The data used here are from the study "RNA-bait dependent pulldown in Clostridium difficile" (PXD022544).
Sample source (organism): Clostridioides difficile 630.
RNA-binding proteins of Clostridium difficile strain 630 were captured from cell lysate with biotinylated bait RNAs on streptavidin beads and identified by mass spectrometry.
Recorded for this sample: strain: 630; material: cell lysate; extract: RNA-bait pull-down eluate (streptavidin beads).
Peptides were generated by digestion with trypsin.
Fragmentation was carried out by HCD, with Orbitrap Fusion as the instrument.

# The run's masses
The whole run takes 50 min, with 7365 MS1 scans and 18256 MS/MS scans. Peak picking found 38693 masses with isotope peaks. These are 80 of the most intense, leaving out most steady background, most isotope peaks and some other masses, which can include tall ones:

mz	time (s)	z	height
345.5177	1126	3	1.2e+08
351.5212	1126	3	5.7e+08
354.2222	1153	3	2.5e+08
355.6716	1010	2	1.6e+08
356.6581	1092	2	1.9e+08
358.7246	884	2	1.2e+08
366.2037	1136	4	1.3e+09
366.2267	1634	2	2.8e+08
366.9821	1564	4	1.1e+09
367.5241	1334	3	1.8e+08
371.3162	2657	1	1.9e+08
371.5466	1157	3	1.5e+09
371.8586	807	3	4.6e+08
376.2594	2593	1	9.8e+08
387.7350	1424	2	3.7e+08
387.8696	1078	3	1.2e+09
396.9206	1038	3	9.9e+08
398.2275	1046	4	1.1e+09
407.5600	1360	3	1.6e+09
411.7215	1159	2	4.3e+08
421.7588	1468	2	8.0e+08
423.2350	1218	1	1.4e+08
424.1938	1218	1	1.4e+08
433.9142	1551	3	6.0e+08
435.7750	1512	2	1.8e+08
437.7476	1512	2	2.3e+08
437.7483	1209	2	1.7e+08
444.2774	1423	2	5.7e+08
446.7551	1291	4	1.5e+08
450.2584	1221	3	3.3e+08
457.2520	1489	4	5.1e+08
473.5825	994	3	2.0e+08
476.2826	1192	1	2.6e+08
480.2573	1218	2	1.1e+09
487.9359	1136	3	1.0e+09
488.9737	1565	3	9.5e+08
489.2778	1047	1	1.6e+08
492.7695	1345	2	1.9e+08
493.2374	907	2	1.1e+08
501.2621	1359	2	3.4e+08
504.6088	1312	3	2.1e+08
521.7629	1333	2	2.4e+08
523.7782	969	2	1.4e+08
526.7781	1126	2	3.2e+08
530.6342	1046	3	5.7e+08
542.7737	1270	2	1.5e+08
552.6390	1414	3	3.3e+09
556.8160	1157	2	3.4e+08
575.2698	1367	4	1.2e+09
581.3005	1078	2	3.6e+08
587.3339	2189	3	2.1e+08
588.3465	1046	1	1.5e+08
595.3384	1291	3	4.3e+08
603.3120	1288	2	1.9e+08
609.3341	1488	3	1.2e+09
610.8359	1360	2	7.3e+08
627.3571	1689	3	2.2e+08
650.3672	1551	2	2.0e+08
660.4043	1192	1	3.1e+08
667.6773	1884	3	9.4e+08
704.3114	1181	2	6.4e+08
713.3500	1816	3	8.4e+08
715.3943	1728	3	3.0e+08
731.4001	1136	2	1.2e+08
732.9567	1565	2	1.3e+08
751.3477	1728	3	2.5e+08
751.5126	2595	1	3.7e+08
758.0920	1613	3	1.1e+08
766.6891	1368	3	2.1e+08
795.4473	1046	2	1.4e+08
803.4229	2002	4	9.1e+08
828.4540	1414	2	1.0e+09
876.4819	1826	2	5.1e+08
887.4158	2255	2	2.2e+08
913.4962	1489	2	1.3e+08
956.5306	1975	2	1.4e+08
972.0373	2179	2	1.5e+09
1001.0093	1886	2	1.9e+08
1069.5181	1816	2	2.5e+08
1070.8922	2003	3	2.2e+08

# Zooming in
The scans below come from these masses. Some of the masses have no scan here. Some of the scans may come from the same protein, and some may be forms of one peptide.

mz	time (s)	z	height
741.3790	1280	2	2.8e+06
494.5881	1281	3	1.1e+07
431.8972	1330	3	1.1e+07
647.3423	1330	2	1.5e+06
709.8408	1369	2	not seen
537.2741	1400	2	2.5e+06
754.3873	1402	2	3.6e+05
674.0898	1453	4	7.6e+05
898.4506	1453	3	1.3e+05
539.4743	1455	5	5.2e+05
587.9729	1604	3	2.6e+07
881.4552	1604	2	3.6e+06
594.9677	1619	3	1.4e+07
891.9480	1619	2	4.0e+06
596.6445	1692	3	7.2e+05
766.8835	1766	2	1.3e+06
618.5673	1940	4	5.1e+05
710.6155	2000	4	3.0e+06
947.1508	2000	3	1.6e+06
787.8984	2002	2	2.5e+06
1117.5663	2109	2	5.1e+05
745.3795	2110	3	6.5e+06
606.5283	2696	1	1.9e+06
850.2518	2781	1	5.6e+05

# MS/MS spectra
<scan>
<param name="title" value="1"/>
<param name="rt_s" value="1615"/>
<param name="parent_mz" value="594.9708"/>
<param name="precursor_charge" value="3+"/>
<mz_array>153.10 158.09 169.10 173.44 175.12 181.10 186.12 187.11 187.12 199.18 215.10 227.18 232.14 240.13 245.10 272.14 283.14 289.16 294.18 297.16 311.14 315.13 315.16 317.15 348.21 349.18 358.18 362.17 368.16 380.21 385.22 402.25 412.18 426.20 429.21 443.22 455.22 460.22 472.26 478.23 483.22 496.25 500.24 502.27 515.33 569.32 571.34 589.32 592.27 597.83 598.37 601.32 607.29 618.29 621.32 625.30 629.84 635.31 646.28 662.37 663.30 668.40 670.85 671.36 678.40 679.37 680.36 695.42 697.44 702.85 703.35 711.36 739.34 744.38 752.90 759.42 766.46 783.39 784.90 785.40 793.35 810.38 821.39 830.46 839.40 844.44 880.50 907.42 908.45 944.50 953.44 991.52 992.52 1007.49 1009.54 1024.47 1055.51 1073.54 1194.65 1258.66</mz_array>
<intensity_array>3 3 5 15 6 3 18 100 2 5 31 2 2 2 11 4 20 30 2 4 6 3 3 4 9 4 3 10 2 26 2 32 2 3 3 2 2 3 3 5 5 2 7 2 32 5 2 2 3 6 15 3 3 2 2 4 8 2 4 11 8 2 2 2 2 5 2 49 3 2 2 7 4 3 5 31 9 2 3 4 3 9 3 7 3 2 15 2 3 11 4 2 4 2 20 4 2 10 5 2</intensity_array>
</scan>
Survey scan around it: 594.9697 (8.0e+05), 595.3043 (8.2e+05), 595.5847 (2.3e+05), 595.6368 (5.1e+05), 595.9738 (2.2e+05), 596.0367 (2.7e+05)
Assignments: 187.11 [a2]; 695.42 [y7-CH4SO]; 402.25 [y4]; 515.33 [y5]; 215.10 [b2]; 759.42 [y7]; 289.16 [y3]; 380.21 [y7++]; 283.14 [internal-FY-CO]; 1009.54 [y10-CH4SO]; 186.12 [internal-GK]; 598.37 [y6-CH4SO]; 880.50 [y9-CH4SO]; 245.10 [internal-PM[Oxidation]]; 662.37 [y6]; 944.50 [y9]; 362.17 [b3]; 1073.54 [y10]; 766.46 [y8-CH4SO]; 348.21 [y7-CH4SO++]; 629.84 [y12++]; 830.46 [y8]; 711.36 [y13++]; 597.83 [y12-CH4SO++]; 311.14 [internal-FY]; 175.12 [y1]; 679.37 [y13-CH4SO++]; 478.23 [internal-YGKE]; 169.10 [internal-AP]; 752.90 [y14-CH4SO++]; 569.32 [y11-CH4SO++]; 199.18 [internal-II-CO]; 272.14 [y3-NH3]; 349.18 [internal-YGK]; 953.44 [b8]; 1024.47 [b9]; 785.40 [y14++ 13C]; 601.32 [y11++]; 784.90 [y14++]; 839.40 [b7]; 358.18 [internal-PM[Oxidation]I]; 158.09 [y1-NH3]; 821.39 [b7-H2O]; 429.21 [internal-GKEN]; 703.35 [y13-NH3++ 13C]; 702.85 [y13-NH3++]; 496.25 [internal-FYGK]; 1258.66 [y12]; 232.14 [y2]; 621.32 [y12-NH3++]; 368.16 [internal-FYG]; 227.18 [internal-II]; 412.18 [internal-ENAP]
Best match: DVFYGKENAPM[Oxidation]IIGGR [90%]
From: Pyruvate:ferredoxin oxidoreductase (pfo, Q183B6)

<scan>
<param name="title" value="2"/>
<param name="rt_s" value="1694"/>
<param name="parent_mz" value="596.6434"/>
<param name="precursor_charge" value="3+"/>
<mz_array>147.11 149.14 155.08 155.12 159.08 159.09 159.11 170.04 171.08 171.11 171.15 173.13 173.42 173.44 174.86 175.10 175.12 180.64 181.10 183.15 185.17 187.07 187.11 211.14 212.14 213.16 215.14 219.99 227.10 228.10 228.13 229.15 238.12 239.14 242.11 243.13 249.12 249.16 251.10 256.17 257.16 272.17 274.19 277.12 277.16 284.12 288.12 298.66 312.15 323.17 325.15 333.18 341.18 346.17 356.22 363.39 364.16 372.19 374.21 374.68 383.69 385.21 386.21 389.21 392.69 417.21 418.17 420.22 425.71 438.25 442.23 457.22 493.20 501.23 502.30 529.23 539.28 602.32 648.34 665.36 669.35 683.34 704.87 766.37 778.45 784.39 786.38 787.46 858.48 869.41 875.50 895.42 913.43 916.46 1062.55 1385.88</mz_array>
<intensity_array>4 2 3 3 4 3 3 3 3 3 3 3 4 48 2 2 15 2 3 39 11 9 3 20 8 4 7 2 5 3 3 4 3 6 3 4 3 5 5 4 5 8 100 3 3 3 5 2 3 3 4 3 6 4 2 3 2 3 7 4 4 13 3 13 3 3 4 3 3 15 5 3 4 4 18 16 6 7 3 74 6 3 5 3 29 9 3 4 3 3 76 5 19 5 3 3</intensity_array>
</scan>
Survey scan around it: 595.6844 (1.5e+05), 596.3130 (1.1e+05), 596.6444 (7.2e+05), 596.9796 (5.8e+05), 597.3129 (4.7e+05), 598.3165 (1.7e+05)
Assignments: 274.19 [y2]; 875.50 [y7]; 665.36 [y5]; 183.15 [internal-PL-CO]; 778.45 [y6]; 211.14 [internal-PL]; 913.43 [b9]; 502.30 [y4]; 529.23 [internal-PGSTGE]; 175.12 [y1]; 438.25 [y7++]; 385.21 [b3]; 389.21 [y3]; 187.07 [internal-GE]; 784.39 [b8]; 602.32 [internal-PLYLD]; 374.21 [internal-PLY]; 239.14 [b2-NH3]; 539.28 [b5]; 257.16 [y2-NH3]; 895.42 [b9-H2O]; 288.12 [internal-TGE]; 249.16 [internal-LY-CO]; 227.10 [internal-EP]; 383.69 [b8-H2O++]; 159.08 [internal-TG]; 256.17 [b2]; 457.22 [b9++]; 766.37 [b8-H2O]; 858.48 [y7-NH3]; 277.16 [internal-LY]; 284.12 [internal-EPG]; 155.08 [internal-PG]; 392.69 [b8++]; 372.19 [y3-NH3]; 648.34 [y5-NH3]
Best match: [Delta:H(2)C(2)]-TKEPGSTGEPLYLDVR [85%]
From: Pyruvate:ferredoxin oxidoreductase (pfo, Q183B6)

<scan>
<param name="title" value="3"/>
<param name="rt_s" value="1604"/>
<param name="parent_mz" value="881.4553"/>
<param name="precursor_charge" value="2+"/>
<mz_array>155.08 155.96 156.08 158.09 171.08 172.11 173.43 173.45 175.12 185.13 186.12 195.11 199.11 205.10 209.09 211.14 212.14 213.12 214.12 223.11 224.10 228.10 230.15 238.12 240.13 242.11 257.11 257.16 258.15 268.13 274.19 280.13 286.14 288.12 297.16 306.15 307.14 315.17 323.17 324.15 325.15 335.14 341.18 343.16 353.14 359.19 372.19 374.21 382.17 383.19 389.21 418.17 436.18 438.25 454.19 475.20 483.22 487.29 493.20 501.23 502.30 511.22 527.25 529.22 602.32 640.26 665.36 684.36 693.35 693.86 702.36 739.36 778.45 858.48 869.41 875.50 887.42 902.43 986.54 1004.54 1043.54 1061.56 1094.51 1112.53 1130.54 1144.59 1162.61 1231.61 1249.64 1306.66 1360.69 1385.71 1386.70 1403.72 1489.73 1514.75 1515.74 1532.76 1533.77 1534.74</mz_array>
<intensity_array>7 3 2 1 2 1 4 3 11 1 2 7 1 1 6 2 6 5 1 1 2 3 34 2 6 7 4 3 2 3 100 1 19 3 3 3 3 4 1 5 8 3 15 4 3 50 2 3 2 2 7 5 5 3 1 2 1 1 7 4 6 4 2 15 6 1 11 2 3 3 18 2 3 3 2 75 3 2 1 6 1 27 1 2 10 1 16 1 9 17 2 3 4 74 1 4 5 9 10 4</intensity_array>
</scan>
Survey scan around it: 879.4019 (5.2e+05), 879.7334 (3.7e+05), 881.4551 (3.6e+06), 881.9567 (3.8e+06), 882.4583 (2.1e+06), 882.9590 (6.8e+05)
Compared with scan 2, this peptide measures about 26.01 Da lighter. The peaks in common include that scan's y1, y2, y3, y4, y5, y6 and y7. Shifted by that mass: scan 2's b2 to 230.15, b3 to 359.19, b9 to 887.42.
Assignments: 274.19 [y2]; 875.50 [y7]; 1403.72 [y13]; 359.19 [b3]; 230.15 [b2]; 1061.56 [y9]; 702.36 [y13++]; 1306.66 [y12]; 1162.61 [y10]; 529.22 [internal-PGSTGE]; 341.18 [b3-H2O]; 175.12 [y1]; 665.36 [y5]; 1533.77 [y14 13C]; 1249.64 [y11]; 1532.76 [y14]; 389.21 [y3]; 155.08 [internal-PG]; 242.11 [internal-PGS]; 1004.54 [y8]; 602.32 [internal-PLYLD]; 502.30 [y4]; 240.13 [internal-KE-H2O]; 212.14 [b2-H2O]; 213.12 [b2-NH3]; 1515.74 [y14-NH3]; 1514.75 [y14-H2O]; 1386.70 [y13-NH3]; 343.16 [internal-PGST]; 1385.71 [y13-H2O]; 858.48 [y7-NH3]; 693.86 [y13-H2O++ 13C]; 257.16 [y2-NH3]; 693.35 [y13-H2O++]; 887.42 [b9]; 288.12 [internal-TGE]; 374.21 [internal-PLY]; 778.45 [y6]; 224.10 [internal-PGS-H2O]; 211.14 [internal-PL]; 372.19 [y3-NH3]; 258.15 [internal-KE]; 1144.59 [y10-H2O]; 158.09 [y1-NH3]; 986.54 [y8-H2O]; 487.29 [internal-PLYL]; 1043.54 [y9-H2O]
Best match: TKEPGSTGEPLYLDVR [99%]
From: Pyruvate:ferredoxin oxidoreductase (pfo, Q183B6)

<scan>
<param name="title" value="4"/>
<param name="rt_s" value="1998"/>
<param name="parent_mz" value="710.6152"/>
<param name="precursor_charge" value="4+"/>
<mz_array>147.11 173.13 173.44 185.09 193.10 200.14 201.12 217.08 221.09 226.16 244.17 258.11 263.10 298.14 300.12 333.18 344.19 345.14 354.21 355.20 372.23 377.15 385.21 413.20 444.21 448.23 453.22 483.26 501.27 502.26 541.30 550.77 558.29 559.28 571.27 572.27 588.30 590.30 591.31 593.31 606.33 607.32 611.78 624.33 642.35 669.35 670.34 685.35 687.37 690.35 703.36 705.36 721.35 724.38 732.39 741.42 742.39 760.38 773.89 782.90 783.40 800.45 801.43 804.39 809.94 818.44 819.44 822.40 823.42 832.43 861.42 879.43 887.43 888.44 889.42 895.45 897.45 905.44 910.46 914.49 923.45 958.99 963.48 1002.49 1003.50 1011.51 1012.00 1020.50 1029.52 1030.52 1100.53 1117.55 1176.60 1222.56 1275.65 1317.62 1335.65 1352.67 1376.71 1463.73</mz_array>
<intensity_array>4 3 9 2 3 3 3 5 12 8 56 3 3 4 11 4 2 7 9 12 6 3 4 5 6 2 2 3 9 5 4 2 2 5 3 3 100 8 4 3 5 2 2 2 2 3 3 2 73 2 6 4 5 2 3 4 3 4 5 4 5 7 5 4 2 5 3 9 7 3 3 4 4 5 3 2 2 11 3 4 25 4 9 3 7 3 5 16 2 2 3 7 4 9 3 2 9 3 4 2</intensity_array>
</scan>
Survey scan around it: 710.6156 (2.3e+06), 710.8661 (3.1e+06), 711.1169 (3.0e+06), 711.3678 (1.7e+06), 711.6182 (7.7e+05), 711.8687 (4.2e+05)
Assignments: 588.30 [y5]; 687.37 [y6]; 244.17 [y2]; 923.45 [b9]; 1020.50 [b10]; 355.20 [y3-NH3]; 221.09 [b2]; 300.12 [internal-PSD]; 905.44 [b9-H2O]; 1222.56 [b12]; 1335.65 [b13]; 501.27 [y4]; 963.48 [b18++]; 354.21 [y3-H2O]; 822.40 [b8]; 226.16 [y2-H2O]; 1117.55 [y20++]; 823.42 [b23+++]; 800.45 [y7]; 345.14 [internal-SEQ]; 372.23 [y3]; 444.21 [internal-VSEQ]; 413.20 [internal-PSDI]; 721.35 [b7]; 606.33 [b6]; 783.40 [b15++ 13C]; 773.89 [b15-H2O++]; 217.08 [internal-DT]; 804.39 [b8-H2O]; 958.99 [y17++]; 914.49 [y8]; 1176.60 [y10]; 147.11 [y1]; 782.90 [b15++]; 1376.71 [y12]; 832.43 [b16++]; 193.10 [a2]; 201.12 [internal-TV]; 1002.49 [b10-H2O]; 670.34 [y6-NH3]; 258.11 [internal-EQ]; 571.27 [y5-NH3]; 377.15 [internal-FDN]; 483.26 [y4-H2O]; 1011.51 [y9-H2O]; 1275.65 [y11]; 173.13 [internal-TV-CO]; 263.10 [internal-FD]; 669.35 [y6-H2O]; 642.35 [internal-PSDIKT]; 611.78 [b12++]; 895.45 [a9]; 1463.73 [b14]; 453.22 [b9-H2O++]; 185.09 [internal-PS]; 607.32 [y16+++]; 344.19 [y6++]; 1029.52 [y9]; 1030.52 [y9 13C]; 1317.62 [b13-H2O]
Best match: YGLGSKDTTPSDIKTVFDNLVSEQPK [99%]
From: Pyruvate:ferredoxin oxidoreductase (pfo, Q183B6)

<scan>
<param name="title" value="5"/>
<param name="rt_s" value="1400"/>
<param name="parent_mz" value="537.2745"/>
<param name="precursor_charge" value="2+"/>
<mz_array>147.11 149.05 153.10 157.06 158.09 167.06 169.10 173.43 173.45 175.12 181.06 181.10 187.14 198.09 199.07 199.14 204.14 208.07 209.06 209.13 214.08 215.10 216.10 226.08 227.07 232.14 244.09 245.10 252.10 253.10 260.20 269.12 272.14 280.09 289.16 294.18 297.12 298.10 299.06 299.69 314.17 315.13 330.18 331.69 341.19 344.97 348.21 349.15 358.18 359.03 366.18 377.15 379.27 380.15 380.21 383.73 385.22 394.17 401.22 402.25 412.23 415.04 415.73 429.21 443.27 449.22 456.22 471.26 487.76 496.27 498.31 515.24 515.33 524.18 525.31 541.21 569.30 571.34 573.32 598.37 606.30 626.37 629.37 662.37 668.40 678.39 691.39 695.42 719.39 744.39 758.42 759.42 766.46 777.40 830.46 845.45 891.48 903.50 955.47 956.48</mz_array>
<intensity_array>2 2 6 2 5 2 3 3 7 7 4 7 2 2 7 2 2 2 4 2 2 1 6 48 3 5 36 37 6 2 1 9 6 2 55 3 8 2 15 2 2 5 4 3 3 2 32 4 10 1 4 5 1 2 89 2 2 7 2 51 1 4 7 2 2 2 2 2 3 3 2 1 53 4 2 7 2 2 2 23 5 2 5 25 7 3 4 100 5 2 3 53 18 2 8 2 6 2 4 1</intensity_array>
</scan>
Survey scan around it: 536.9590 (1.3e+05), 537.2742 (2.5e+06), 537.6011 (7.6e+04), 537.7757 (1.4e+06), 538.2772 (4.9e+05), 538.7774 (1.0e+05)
Relative to scan 1, the neutral mass is about 709.36 Da lighter. The peaks in common include scan 1's y2, y3, y4, y5, y6, y7, y7++ and y8. Moved by the same mass: scan 1's b8 to 244.09 (b2 here).
Assignments: 695.42 [y7-CH4SO]; 380.21 [y7++]; 289.16 [y3]; 759.42 [y7]; 515.33 [y5]; 402.25 [y4]; 226.08 [b2-H2O]; 245.10 [internal-PM[Oxidation]]; 244.09 [b2]; 348.21 [y7-CH4SO++]; 662.37 [y6]; 598.37 [y6-CH4SO]; 766.46 [y8-CH4SO]; 358.18 [internal-PM[Oxidation]I]; 830.46 [y8]; 297.12 [b3-H2O]; 415.73 [y8++]; 175.12 [y1]; 394.17 [b4-H2O]; 541.21 [b5-H2O]; 216.10 [a2]; 272.14 [y3-NH3]; 232.14 [y2]; 158.09 [y1-NH3]; 315.13 [b3]; 227.07 [b2-NH3]; 331.69 [y6++]; 169.10 [internal-AP]; 299.69 [y6-CH4SO++]; 385.22 [y4-NH3]; 383.73 [y8-CH4SO++]; 471.26 [internal-PM[Oxidation]II]; 429.21 [internal-APM[Oxidation]I]; 298.10 [b3-NH3]; 498.31 [y5-NH3]
Best match: ENAPM[Oxidation]IIGGR [99%]
From: Pyruvate:ferredoxin oxidoreductase (pfo, Q183B6)
Another precursor seems to contribute: TRNFSIIAHIDHGK/3 at m/z 536.96, with 147.11 [y1]; 204.14 [y2]; 341.19 [y3]; 606.30 [b5]; 719.39 [b6]; 777.40 [y7]; 903.50 [b8]

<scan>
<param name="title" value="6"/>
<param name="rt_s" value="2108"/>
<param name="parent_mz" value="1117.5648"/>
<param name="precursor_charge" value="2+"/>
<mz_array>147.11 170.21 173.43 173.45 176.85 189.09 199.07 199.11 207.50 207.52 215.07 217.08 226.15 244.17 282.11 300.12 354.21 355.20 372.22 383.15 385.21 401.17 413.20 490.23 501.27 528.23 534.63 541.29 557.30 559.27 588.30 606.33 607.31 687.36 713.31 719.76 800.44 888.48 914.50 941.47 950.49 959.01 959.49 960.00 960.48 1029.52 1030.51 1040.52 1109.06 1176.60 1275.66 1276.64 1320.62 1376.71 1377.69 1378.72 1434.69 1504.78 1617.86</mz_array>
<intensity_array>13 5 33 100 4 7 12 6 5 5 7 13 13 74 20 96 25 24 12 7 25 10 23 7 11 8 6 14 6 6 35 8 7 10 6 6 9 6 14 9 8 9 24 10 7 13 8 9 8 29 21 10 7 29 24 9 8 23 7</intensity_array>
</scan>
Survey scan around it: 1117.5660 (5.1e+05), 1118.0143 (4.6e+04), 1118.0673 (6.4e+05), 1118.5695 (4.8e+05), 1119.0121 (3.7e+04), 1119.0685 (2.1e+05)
Relative to scan 4, the neutral mass is about 605.32 Da lighter. Shared peaks include scan 4's y6, y7, y8, y9, y10, y11, y12 and y17++. Moved by the same mass: scan 4's b8 to 217.08 (b2 here).
Assignments: 300.12 [b3-H2O]; 244.17 [y2]; 588.30 [y5]; 1176.60 [y10]; 1376.71 [y12]; 354.21 [y3-H2O]; 959.49 [b9]; 355.20 [y3-NH3]; 1504.78 [y13]; 413.20 [internal-PSDI]; 1275.66 [y11]; 914.50 [y8]; 541.29 [internal-PSDIK]; 217.08 [b2]; 147.11 [y1]; 226.15 [y2-H2O]; 1029.52 [y9]; 372.22 [y3]; 199.07 [b2-H2O]; 501.27 [y4]; 401.17 [internal-TPSD]; 687.36 [y6]; 800.44 [y7]; 1040.52 [b10-H2O]; 959.01 [y17++]; 941.47 [b9-H2O]; 1434.69 [b13]; 950.49 [y17-NH3++]; 1109.06 [precursor-NH3++]; 189.09 [a2]; 1617.86 [y14]; 1320.62 [b12]; 199.11 [internal-TP]
Best match: DTTPSDIKTVFDNLVSEQPK [99%]
From: Pyruvate:ferredoxin oxidoreductase (pfo, Q183B6)

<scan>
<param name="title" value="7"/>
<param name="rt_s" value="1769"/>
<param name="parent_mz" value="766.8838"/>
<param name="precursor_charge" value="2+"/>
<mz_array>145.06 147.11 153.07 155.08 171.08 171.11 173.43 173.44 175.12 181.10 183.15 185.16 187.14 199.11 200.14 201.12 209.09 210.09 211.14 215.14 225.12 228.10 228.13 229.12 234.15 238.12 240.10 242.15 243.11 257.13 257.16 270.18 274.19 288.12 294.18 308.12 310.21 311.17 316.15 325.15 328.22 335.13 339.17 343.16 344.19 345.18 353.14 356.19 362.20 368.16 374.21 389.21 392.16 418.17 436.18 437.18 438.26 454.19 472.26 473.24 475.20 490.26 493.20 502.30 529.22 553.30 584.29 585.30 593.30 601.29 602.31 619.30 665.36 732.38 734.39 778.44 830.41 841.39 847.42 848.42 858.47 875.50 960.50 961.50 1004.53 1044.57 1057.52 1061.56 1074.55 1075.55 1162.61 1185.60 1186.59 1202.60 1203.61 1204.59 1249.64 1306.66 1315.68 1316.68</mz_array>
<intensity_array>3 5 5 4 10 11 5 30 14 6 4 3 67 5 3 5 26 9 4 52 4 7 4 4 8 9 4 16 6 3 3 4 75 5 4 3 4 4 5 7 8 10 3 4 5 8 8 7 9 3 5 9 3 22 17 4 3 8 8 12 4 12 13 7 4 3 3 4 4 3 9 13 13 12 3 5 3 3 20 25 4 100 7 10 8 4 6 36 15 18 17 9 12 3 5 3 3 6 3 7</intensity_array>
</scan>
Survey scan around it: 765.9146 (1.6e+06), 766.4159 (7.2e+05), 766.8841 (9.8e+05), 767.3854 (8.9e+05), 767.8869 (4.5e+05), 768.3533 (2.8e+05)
Compared with scan 3, this peptide measures about 229.14 Da lighter. Shared peaks include scan 3's y5, y6, y7, y8, y9, y10, y11 and y12.
Assignments: 875.50 [y7]; 274.19 [y2]; 1061.56 [y9]; 209.09 [b2-H2O]; 1162.61 [y10]; 175.12 [y1]; 665.36 [y5]; 389.21 [y3]; 1004.53 [y8]; 353.14 [b4-H2O]; 454.19 [b5-H2O]; 502.30 [y4]; 1306.66 [y12]; 778.44 [y6]; 199.11 [a2]; 374.21 [internal-PLY]; 288.12 [internal-TGE]; 858.47 [y7-NH3]; 343.16 [internal-PGST]; 529.22 [b6]; 1249.64 [y11]; 438.26 [y7++]; 257.16 [y2-NH3]
Best match: EPGSTGEPLYLDVR [99%]
From: Pyruvate:ferredoxin oxidoreductase (pfo, Q183B6)
Another precursor seems to contribute: TLLQNIDLEQQSK/2 at m/z 765.41, with 147.11 [y1]; 215.14 [b2]; 234.15 [y2]; 328.22 [b3]; 362.20 [y3]; 490.26 [y4]; 619.30 [y5]; 732.38 [y6]; 847.42 [y7]; 960.50 [y8]; 1074.55 [y9]; 1202.60 [y10]; 1315.68 [y11]

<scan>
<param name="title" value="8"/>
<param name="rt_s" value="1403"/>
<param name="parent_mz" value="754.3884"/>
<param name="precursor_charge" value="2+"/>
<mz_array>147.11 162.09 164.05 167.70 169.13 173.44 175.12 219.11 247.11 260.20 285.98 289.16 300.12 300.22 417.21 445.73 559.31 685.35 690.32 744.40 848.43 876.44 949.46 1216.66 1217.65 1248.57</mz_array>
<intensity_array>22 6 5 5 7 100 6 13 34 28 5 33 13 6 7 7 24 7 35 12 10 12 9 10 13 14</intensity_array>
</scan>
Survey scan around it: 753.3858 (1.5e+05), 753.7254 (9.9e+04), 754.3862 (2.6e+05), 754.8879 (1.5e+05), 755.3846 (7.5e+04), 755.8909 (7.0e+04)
Assignments: 247.11 [b2]; 260.20 [y2]; 559.31 [y5]; 147.11 [y1]; 1248.57 [b12]; 219.11 [a2]; 300.12 [internal-PSD]; 876.44 [y8]; 848.43 [b8]; 949.46 [b9]; 417.21 [b4]; 162.09 [a1]
Best match: [Delta:H(2)C(2)]-YGLGSKDTTPSDIK [80%]
From: Pyruvate:ferredoxin oxidoreductase (pfo, Q183B6), if the peptide is right

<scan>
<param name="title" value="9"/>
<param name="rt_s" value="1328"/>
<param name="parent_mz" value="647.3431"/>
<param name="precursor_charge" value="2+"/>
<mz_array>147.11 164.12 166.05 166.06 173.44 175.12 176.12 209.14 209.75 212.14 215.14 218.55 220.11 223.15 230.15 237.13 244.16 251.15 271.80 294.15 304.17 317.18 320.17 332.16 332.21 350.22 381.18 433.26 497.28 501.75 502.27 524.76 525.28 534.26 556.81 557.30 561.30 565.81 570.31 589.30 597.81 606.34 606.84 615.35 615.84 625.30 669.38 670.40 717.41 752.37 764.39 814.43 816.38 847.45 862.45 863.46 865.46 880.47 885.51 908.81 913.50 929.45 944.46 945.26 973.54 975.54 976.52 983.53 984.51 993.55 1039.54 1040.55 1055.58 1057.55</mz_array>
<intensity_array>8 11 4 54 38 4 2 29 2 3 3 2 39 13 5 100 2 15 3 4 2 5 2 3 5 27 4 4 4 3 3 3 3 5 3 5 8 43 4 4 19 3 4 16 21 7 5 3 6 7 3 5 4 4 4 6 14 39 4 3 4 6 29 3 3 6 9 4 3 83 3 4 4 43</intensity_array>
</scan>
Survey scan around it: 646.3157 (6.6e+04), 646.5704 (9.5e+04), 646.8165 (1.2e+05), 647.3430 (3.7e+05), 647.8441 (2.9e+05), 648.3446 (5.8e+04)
Assignments: 237.13 [b2]; 993.55 [y8-CH4SO]; 1057.55 [y8]; 565.81 [y9-CH4SO++]; 880.47 [y7-CH4SO]; 209.14 [a2]; 944.46 [y7]; 350.22 [b3]; 615.84 [precursor-CH4SO++ 13C]; 597.81 [y9++]; 615.35 [precursor-CH4SO++]; 147.11 [y1]; 561.30 [y5-CH4SO]; 625.30 [y5]; 717.41 [y6-CH4SO]; 669.38 [b5]; 332.21 [b3-H2O]; 230.15 [y2-CH4SO]; 317.18 [y3-CH4SO]; 381.18 [y3]; 885.51 [a7]; 589.30 [y9-NH3++]; 983.53 [b8-NH3]; 433.26 [internal-LYR]; 570.31 [internal-HLYR]; 1040.55 [y8-H2O 13C]; 294.15 [y2]; 913.50 [b7]; 1039.54 [y8-H2O]
Best match: VHLYRPFSM[Oxidation]K [99%]
From: Pyruvate:ferredoxin oxidoreductase (pfo, Q183B6)

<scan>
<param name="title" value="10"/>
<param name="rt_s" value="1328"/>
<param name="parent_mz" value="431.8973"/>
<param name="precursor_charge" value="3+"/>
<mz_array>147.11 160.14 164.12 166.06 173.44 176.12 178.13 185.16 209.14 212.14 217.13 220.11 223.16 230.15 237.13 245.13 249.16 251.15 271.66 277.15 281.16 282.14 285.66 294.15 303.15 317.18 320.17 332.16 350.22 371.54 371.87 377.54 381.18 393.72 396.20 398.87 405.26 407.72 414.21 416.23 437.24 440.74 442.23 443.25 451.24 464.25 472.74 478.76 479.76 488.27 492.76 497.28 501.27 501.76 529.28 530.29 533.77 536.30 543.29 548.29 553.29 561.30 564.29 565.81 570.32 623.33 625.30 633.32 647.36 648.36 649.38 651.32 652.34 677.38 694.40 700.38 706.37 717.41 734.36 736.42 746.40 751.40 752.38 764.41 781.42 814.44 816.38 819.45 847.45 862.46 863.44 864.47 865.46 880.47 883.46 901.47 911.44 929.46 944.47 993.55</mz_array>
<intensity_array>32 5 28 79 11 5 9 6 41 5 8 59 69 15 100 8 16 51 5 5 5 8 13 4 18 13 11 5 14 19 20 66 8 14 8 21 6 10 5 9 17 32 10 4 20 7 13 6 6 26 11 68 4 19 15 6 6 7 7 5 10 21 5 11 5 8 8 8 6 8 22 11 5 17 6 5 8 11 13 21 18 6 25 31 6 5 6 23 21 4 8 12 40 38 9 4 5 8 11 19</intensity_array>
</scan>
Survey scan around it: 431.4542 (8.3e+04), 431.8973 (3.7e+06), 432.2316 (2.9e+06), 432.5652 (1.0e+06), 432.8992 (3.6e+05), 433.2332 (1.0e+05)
Same neutral mass as scan 9, at another charge and at about the same time. The peaks in common include that scan's b2, b3, y1, y2, y3, y5 and y7.
Assignments: 237.13 [b2]; 497.28 [y8-CH4SO++]; 209.14 [a2]; 880.47 [y7-CH4SO]; 440.74 [y7-CH4SO++]; 147.11 [y1]; 398.87 [y9+++]; 561.30 [y5-CH4SO]; 993.55 [y8-CH4SO]; 529.28 [y8++]; 230.15 [y2-CH4SO]; 350.22 [b3]; 317.18 [y3-CH4SO]; 472.74 [y7++]; 717.41 [y6-CH4SO]; 944.47 [y7]; 381.18 [y3]; 625.30 [y5]; 464.25 [y4-CH4SO]; 294.15 [y2]
Best match: VHLYRPFSM[Oxidation]K [99%]
From: Pyruvate:ferredoxin oxidoreductase (pfo, Q183B6)

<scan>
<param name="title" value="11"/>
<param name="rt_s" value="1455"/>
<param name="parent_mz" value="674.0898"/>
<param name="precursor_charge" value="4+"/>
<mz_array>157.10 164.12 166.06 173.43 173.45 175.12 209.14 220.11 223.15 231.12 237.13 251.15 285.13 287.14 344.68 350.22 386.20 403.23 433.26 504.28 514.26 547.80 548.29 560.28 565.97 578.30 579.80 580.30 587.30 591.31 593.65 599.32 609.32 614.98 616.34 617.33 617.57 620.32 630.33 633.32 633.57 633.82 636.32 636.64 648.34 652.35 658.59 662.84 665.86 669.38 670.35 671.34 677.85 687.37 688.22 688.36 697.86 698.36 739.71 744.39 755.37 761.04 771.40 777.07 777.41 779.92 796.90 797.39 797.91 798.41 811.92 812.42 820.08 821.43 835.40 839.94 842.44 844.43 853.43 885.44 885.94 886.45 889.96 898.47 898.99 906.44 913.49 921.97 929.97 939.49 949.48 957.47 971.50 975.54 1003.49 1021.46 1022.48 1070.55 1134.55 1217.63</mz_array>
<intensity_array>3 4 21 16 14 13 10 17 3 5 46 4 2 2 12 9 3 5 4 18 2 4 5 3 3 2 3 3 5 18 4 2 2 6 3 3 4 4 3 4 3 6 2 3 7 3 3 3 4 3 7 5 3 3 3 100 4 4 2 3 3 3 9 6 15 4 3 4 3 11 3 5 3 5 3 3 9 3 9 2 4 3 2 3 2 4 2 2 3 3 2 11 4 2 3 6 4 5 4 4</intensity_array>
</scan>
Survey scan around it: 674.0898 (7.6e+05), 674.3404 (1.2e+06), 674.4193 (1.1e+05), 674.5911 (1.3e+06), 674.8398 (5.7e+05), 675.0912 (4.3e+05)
Against scan 9, the neutral mass is about 1399.66 Da heavier. Recurring here: scan 9's b2, b3 and b5.
Assignments: 688.36 [y6]; 237.13 [b2]; 591.31 [y5]; 504.28 [y4]; 175.12 [y1]; 344.68 [y6++]; 957.47 [y9-CH4SO]; 209.14 [a2]; 350.22 [b3]; 771.40 [b12-H2O++]; 842.44 [y8-CH4SO]; 670.35 [y6-H2O]; 1021.46 [y9]; 403.23 [y3]; 1070.55 [y10-CH4SO]; 671.34 [y6-NH3]; 698.36 [b11-H2O++ 13C]; 1134.55 [y10]; 885.94 [b14-NH3++]; 620.32 [b15+++]; 797.39 [b20+++]; 251.15 [internal-HL]; 906.44 [y8]; 433.26 [internal-LYR]; 697.86 [b11-H2O++]; 223.15 [internal-HL-CO]; 669.38 [b5]; 929.97 [b15++]; 652.35 [b5-NH3]; 835.40 [y7]; 386.20 [y3-NH3]; 1003.49 [b16++]; 885.44 [b14-H2O++]; 285.13 [internal-HF]; 287.14 [y2-NH3]
Best match: VHLYRPFSM[Oxidation]KHFLDAM[Oxidation]PSTVER [99%]
From: Pyruvate:ferredoxin oxidoreductase (pfo, Q183B6)

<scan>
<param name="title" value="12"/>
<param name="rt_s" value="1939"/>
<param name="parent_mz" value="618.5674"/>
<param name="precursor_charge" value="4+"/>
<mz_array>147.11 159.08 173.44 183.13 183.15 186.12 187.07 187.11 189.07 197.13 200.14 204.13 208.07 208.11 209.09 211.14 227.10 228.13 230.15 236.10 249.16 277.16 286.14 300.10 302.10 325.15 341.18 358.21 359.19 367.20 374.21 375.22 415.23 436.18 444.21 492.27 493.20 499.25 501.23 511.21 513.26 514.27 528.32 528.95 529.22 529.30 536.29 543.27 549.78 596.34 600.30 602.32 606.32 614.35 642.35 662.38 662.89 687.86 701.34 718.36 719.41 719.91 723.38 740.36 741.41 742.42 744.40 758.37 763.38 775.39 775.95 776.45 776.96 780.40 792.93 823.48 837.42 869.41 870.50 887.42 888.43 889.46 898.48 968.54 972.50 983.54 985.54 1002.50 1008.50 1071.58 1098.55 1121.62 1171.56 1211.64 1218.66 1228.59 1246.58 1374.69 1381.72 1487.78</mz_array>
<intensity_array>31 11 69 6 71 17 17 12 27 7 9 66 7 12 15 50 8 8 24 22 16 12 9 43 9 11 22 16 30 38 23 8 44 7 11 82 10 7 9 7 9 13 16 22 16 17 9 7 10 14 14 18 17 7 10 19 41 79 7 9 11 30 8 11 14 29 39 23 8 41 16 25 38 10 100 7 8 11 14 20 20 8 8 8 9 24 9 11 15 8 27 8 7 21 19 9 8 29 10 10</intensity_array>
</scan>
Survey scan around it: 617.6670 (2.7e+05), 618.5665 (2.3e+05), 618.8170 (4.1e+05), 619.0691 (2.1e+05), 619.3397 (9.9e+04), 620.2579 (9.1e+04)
Compared with scan 3, the neutral mass is about 709.34 Da heavier. The peaks in common include that scan's b2, b3 and b9. Moved by the same mass: scan 3's y2 to 983.54 (y8 here), y3 to 1098.55 (y9 here), y4 to 1211.64 (y10 here), y5 to 1374.69 (y11 here), y6 to 1487.78 (y12 here).
Assignments: 792.93 [y13++]; 492.27 [y8++]; 687.86 [y11++]; 183.15 [internal-PL-CO]; 204.13 [y2]; 211.14 [internal-PL]; 744.40 [y12++]; 367.20 [y3]; 147.11 [y1]; 359.19 [b3]; 1374.69 [y11]; 1098.55 [y9]; 983.54 [y8]; 230.15 [b2]; 374.21 [internal-PLY]; 758.37 [b8]; 341.18 [b3-H2O]; 528.95 [y13+++]; 1211.64 [y10]; 887.42 [b9]; 602.32 [internal-PLYLD]; 186.12 [y2-H2O]; 606.32 [y10++]; 187.07 [internal-GE]; 249.16 [internal-LY-CO]; 529.22 [internal-PGSTGE]; 209.09 [internal-EP-H2O]; 1008.50 [y18++]; 600.30 [b6]; 514.27 [y4]; 277.16 [internal-LY]; 187.11 [y2-NH3]; 444.21 [b9++]; 869.41 [b9-H2O]; 159.08 [internal-TG]; 740.36 [b8-H2O]; 549.78 [y9++]; 1487.78 [y12]; 513.26 [b5]; 227.10 [internal-EP]; 701.34 [b7]
Best match: TKEPGSTGEPLYLDVRDVFYGK [99%]
From: Pyruvate:ferredoxin oxidoreductase (pfo, Q183B6)

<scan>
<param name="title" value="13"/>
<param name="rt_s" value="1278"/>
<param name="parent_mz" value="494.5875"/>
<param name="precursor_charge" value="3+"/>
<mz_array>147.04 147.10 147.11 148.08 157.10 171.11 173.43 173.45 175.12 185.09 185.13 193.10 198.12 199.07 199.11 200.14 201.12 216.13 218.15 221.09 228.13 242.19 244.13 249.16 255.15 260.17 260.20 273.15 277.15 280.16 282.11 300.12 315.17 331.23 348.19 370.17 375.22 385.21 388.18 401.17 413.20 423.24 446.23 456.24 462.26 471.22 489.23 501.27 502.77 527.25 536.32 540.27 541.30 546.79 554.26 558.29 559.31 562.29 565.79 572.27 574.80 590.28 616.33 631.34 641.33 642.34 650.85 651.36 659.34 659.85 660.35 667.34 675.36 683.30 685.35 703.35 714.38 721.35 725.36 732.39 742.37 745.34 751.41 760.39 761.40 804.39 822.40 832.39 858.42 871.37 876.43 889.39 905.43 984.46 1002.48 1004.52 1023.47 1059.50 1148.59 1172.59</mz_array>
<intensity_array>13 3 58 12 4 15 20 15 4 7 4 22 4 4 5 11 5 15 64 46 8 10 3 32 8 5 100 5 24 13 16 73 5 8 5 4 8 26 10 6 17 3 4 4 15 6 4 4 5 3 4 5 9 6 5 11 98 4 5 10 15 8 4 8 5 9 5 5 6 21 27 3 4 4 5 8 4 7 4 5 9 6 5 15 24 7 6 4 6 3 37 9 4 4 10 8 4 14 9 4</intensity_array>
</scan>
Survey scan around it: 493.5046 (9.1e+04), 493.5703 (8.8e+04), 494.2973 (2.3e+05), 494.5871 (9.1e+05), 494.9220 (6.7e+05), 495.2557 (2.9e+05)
Relative to scan 4, the neutral mass is about 1357.69 Da lighter. Recurring here: scan 4's b2, b7, b8 and y1.
Assignments: 260.20 [y2]; 559.31 [y5]; 300.12 [internal-PSD]; 147.11 [y1]; 221.09 [b2]; 876.43 [y8]; 660.35 [y6]; 761.40 [y7]; 193.10 [a2]; 659.85 [y13++]; 413.20 [internal-PSDI]; 282.11 [internal-PSD-H2O]; 462.26 [y4]; 574.80 [y11++]; 171.11 [internal-GL]; 216.13 [internal-SK]; 280.16 [y5++]; 388.18 [internal-GSKD]; 242.19 [y2-H2O]; 541.30 [y5-H2O]; 642.34 [y6-H2O]; 255.15 [internal-GSK-H2O]; 1004.52 [y9]; 631.34 [y12++]; 228.13 [internal-GLG]; 375.22 [y3]; 804.39 [b8-H2O]; 721.35 [b7]; 185.09 [internal-PS]; 858.42 [y8-H2O]; 822.40 [b8]; 401.17 [internal-TPSD]; 315.17 [internal-GLGS]; 199.11 [internal-TP]; 502.77 [y9++]; 565.79 [y11-H2O++]; 273.15 [internal-GSK]; 650.85 [y13-H2O++]; 905.43 [b9-H2O]; 446.23 [internal-KDTT]; 198.12 [internal-SK-H2O]; 157.10 [internal-PS-CO]; 244.13 [internal-KD]
Best match: YGLGSKDTTPSDIK [99%]
From: Pyruvate:ferredoxin oxidoreductase (pfo, Q183B6)

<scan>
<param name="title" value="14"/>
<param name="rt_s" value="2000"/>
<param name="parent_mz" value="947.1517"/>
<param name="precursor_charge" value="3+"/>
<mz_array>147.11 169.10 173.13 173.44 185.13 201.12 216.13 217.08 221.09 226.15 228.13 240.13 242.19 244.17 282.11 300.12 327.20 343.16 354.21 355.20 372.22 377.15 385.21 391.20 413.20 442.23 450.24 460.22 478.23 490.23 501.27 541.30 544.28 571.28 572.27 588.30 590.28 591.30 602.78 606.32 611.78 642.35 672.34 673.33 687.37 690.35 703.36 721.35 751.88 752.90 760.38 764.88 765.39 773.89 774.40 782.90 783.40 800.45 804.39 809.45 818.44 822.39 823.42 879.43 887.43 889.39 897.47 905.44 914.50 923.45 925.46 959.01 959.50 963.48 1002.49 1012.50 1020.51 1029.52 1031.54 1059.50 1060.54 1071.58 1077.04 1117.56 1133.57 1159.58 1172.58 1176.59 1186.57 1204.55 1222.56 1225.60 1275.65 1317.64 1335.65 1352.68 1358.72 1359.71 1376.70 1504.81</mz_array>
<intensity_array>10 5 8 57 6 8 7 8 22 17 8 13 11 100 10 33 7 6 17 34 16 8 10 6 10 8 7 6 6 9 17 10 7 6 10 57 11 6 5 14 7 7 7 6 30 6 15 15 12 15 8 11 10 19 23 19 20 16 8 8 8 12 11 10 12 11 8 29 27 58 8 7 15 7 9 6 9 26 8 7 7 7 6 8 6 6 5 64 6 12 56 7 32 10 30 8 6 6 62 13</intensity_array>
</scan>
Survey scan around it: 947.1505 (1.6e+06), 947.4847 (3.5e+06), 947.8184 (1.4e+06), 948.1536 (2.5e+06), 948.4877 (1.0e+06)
Same neutral mass as scan 4, at another charge and at about the same time. The peaks in common include scan 4's y7, y8, y9, y10, y11, y12, y17++ and y20++.
Assignments: 244.17 [y2]; 1176.59 [y10]; 1376.70 [y12]; 923.45 [b9]; 588.30 [y5]; 1222.56 [b12]; 355.20 [y3-NH3]; 300.12 [internal-PSD]; 1275.65 [y11]; 687.37 [y6]; 1335.65 [b13]; 905.44 [b9-H2O]; 914.50 [y8]; 1029.52 [y9]; 774.40 [b15-H2O++ 13C]; 221.09 [b2]; 783.40 [b15++ 13C]; 782.90 [b15++]; 773.89 [b15-H2O++]; 354.21 [y3-H2O]; 226.15 [y2-H2O]; 501.27 [y4]; 372.22 [y3]; 800.45 [y7]; 721.35 [b7]; 752.90 [y13++]; 606.32 [b6]; 1504.81 [y13]; 1204.55 [b12-H2O]; 822.39 [b8]; 823.42 [b16-H2O++]; 242.19 [internal-IK]; 147.11 [y1]; 413.20 [internal-PSDI]; 1317.64 [b13-H2O]; 541.30 [internal-PSDIK]; 282.11 [internal-PSD-H2O]; 490.23 [internal-FDNL]; 1002.49 [b10-H2O]; 1020.51 [b10]; 1117.56 [y20++]; 809.45 [y14++]; 804.39 [b8-H2O]; 897.47 [y8-NH3]; 442.23 [internal-DNLV]; 228.13 [internal-NL]; 377.15 [internal-FDN]; 217.08 [internal-DT]; 173.13 [internal-TV-CO]; 201.12 [internal-TV]; 216.13 [internal-SK]; 611.78 [b12++]; 1225.60 [b23-H2O++]; 959.01 [y17++]; 642.35 [internal-PSDIKT]; 963.48 [b18++]; 450.24 [a5]; 327.20 [internal-NLV]; 460.22 [b5-H2O]; 343.16 [internal-DNL]; 478.23 [b5]; 391.20 [b4]; 571.28 [y5-NH3]; 1159.58 [y10-NH3]; 1077.04 [b20++]; 1012.50 [y9-NH3]; 602.78 [b12-H2O++]
Best match: YGLGSKDTTPSDIKTVFDNLVSEQPK [99%]
From: Pyruvate:ferredoxin oxidoreductase (pfo, Q183B6)

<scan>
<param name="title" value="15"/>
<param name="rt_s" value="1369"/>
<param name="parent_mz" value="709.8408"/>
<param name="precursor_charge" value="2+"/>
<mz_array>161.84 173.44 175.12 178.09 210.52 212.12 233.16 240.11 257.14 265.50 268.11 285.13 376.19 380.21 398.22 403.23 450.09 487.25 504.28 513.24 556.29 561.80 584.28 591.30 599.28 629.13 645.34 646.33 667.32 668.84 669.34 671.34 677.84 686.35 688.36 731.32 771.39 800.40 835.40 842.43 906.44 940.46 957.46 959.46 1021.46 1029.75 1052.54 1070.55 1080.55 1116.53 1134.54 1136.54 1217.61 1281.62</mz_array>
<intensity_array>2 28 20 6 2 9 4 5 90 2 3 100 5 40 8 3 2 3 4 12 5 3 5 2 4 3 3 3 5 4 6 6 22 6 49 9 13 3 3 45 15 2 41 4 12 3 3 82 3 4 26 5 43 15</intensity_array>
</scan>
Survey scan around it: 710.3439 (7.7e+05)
Relative to scan 11, this peptide measures about 1274.66 Da lighter. Shared peaks include scan 11's y3, y4, y5, y6, y7, y8, y9 and y10.
Assignments: 285.13 [b2]; 257.14 [a2]; 1070.55 [y10-CH4SO]; 688.36 [y6]; 842.43 [y8-CH4SO]; 1217.61 [y11-CH4SO]; 957.46 [y9-CH4SO]; 380.21 [b3-H2O]; 1134.54 [y10]; 677.84 [precursor-CH4SO++]; 175.12 [y1]; 906.44 [y8]; 1281.62 [y11]; 771.39 [y7-CH4SO]; 1021.46 [y9]; 513.24 [b4]; 731.32 [b6]; 398.22 [b3]; 671.34 [y6-NH3]; 667.32 [b6-CH4SO]; 376.19 [internal-FLD]; 584.28 [b5]; 556.29 [a5]; 504.28 [y4]; 1116.53 [y10-H2O]; 487.25 [y4-NH3]; 835.40 [y7]; 403.23 [y3]; 591.30 [y5]
Best match: HFLDAM[Oxidation]PSTVER [99%]
From: Pyruvate:ferredoxin oxidoreductase (pfo, Q183B6)

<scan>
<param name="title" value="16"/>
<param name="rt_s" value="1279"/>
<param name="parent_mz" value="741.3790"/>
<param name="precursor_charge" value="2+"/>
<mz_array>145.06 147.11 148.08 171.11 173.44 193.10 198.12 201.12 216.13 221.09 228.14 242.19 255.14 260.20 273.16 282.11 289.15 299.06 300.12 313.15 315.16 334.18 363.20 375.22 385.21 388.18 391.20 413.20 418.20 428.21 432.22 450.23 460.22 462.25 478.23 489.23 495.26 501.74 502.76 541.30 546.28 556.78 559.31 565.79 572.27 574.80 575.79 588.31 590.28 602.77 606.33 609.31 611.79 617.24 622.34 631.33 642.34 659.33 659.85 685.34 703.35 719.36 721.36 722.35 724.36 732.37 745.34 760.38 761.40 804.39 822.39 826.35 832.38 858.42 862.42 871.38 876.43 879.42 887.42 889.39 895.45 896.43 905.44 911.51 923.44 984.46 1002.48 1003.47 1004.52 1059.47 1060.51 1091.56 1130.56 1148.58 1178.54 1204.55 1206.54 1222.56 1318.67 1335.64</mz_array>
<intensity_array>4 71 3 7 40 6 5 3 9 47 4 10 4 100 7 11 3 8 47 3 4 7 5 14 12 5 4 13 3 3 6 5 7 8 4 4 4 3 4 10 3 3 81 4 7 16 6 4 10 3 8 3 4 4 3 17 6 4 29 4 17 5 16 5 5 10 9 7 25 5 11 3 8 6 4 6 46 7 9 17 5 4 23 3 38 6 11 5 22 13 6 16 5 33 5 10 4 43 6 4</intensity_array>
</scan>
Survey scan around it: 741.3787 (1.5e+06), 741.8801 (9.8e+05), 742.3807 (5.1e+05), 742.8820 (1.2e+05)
Same neutral mass as scan 13, in a different charge state and at about the same time. Shared peaks include scan 13's y5, y7, y8, y9, y9++, y11++, y12++ and y13++.
Assignments: 260.20 [y2]; 559.31 [y5]; 147.11 [y1]; 300.12 [internal-PSD]; 221.09 [b2]; 876.43 [y8]; 1222.56 [b12]; 923.44 [b9]; 1148.58 [y11]; 659.85 [y13++]; 761.40 [y7]; 905.44 [b9-H2O]; 1004.52 [y9]; 631.33 [y12++]; 703.35 [b7-H2O]; 1091.56 [y10]; 721.36 [b7]; 574.80 [y11++]; 375.22 [y3]; 413.20 [internal-PSDI]; 1002.48 [b10-H2O]; 822.39 [b8]; 282.11 [internal-PSD-H2O]; 541.30 [y5-H2O]; 732.37 [precursor-H2O++]; 1204.55 [b12-H2O]; 242.19 [y2-H2O]; 216.13 [internal-SK]; 462.25 [y4]; 606.33 [b6]; 334.18 [b3]; 460.22 [b5-H2O]; 171.11 [internal-GL]; 273.16 [internal-GSK]; 1318.67 [y13]; 193.10 [a2]; 858.42 [y8-H2O]; 642.34 [y6-H2O]; 1003.47 [b10-NH3]; 363.20 [a4]; 895.45 [a9]; 804.39 [b8-H2O]; 388.18 [internal-GSKD]; 1130.56 [y11-H2O]; 198.12 [internal-SK-H2O]; 450.23 [a5]; 1335.64 [b13]; 255.14 [internal-GSK-H2O]; 502.76 [y9++]; 659.33 [b13-H2O++]; 588.31 [b6-H2O]; 611.79 [b12++]; 315.16 [internal-GLGS]; 478.23 [b5]; 228.14 [internal-GLG]; 391.20 [b4]; 145.06 [internal-GS]; 565.79 [y11-H2O++]; 546.28 [y10++]; 622.34 [y12-H2O++]; 602.77 [b12-H2O++]; 501.74 [b10-H2O++]
Best match: YGLGSKDTTPSDIK [99%]
From: Pyruvate:ferredoxin oxidoreductase (pfo, Q183B6)

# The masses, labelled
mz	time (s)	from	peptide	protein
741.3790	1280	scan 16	YGLGSKDTTPSDIK	pfo
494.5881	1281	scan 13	YGLGSKDTTPSDIK	pfo
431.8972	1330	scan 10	VHLYRPFSM[Oxidation]K	pfo
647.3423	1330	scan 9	VHLYRPFSM[Oxidation]K	pfo
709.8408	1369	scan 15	HFLDAM[Oxidation]PSTVER	pfo
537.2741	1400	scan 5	ENAPM[Oxidation]IIGGR	pfo
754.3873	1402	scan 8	[Delta:H(2)C(2)]-YGLGSKDTTPSDIK (uncertain)	pfo, if the peptide is right
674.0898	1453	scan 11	VHLYRPFSM[Oxidation]KHFLDAM[Oxidation]PSTVER	pfo
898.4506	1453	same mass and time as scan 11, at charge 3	VHLYRPFSM[Oxidation]KHFLDAM[Oxidation]PSTVER	pfo
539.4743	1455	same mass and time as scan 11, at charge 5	VHLYRPFSM[Oxidation]KHFLDAM[Oxidation]PSTVER	pfo
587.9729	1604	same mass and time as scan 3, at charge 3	TKEPGSTGEPLYLDVR	pfo
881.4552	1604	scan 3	TKEPGSTGEPLYLDVR	pfo
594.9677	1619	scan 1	DVFYGKENAPM[Oxidation]IIGGR	pfo
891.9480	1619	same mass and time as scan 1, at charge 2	DVFYGKENAPM[Oxidation]IIGGR	pfo
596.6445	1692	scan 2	[Delta:H(2)C(2)]-TKEPGSTGEPLYLDVR	pfo
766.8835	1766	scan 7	EPGSTGEPLYLDVR	pfo
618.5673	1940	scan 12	TKEPGSTGEPLYLDVRDVFYGK	pfo
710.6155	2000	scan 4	YGLGSKDTTPSDIKTVFDNLVSEQPK	pfo
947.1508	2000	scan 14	YGLGSKDTTPSDIKTVFDNLVSEQPK	pfo
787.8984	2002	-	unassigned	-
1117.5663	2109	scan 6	DTTPSDIKTVFDNLVSEQPK	pfo
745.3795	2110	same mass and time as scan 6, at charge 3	DTTPSDIKTVFDNLVSEQPK	pfo
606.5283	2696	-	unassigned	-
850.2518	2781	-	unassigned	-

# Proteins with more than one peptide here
- Scans 1, 2, 3, 4, 5, 6, 7, 9, 10, 11, 12, 13, 14, 15 and 16: 11 peptides of Pyruvate:ferredoxin oxidoreductase (pfo, Q183B6). These scans cover residues 302-323 and 330-387 of its 1179 residues. Scan 8 may belong here too.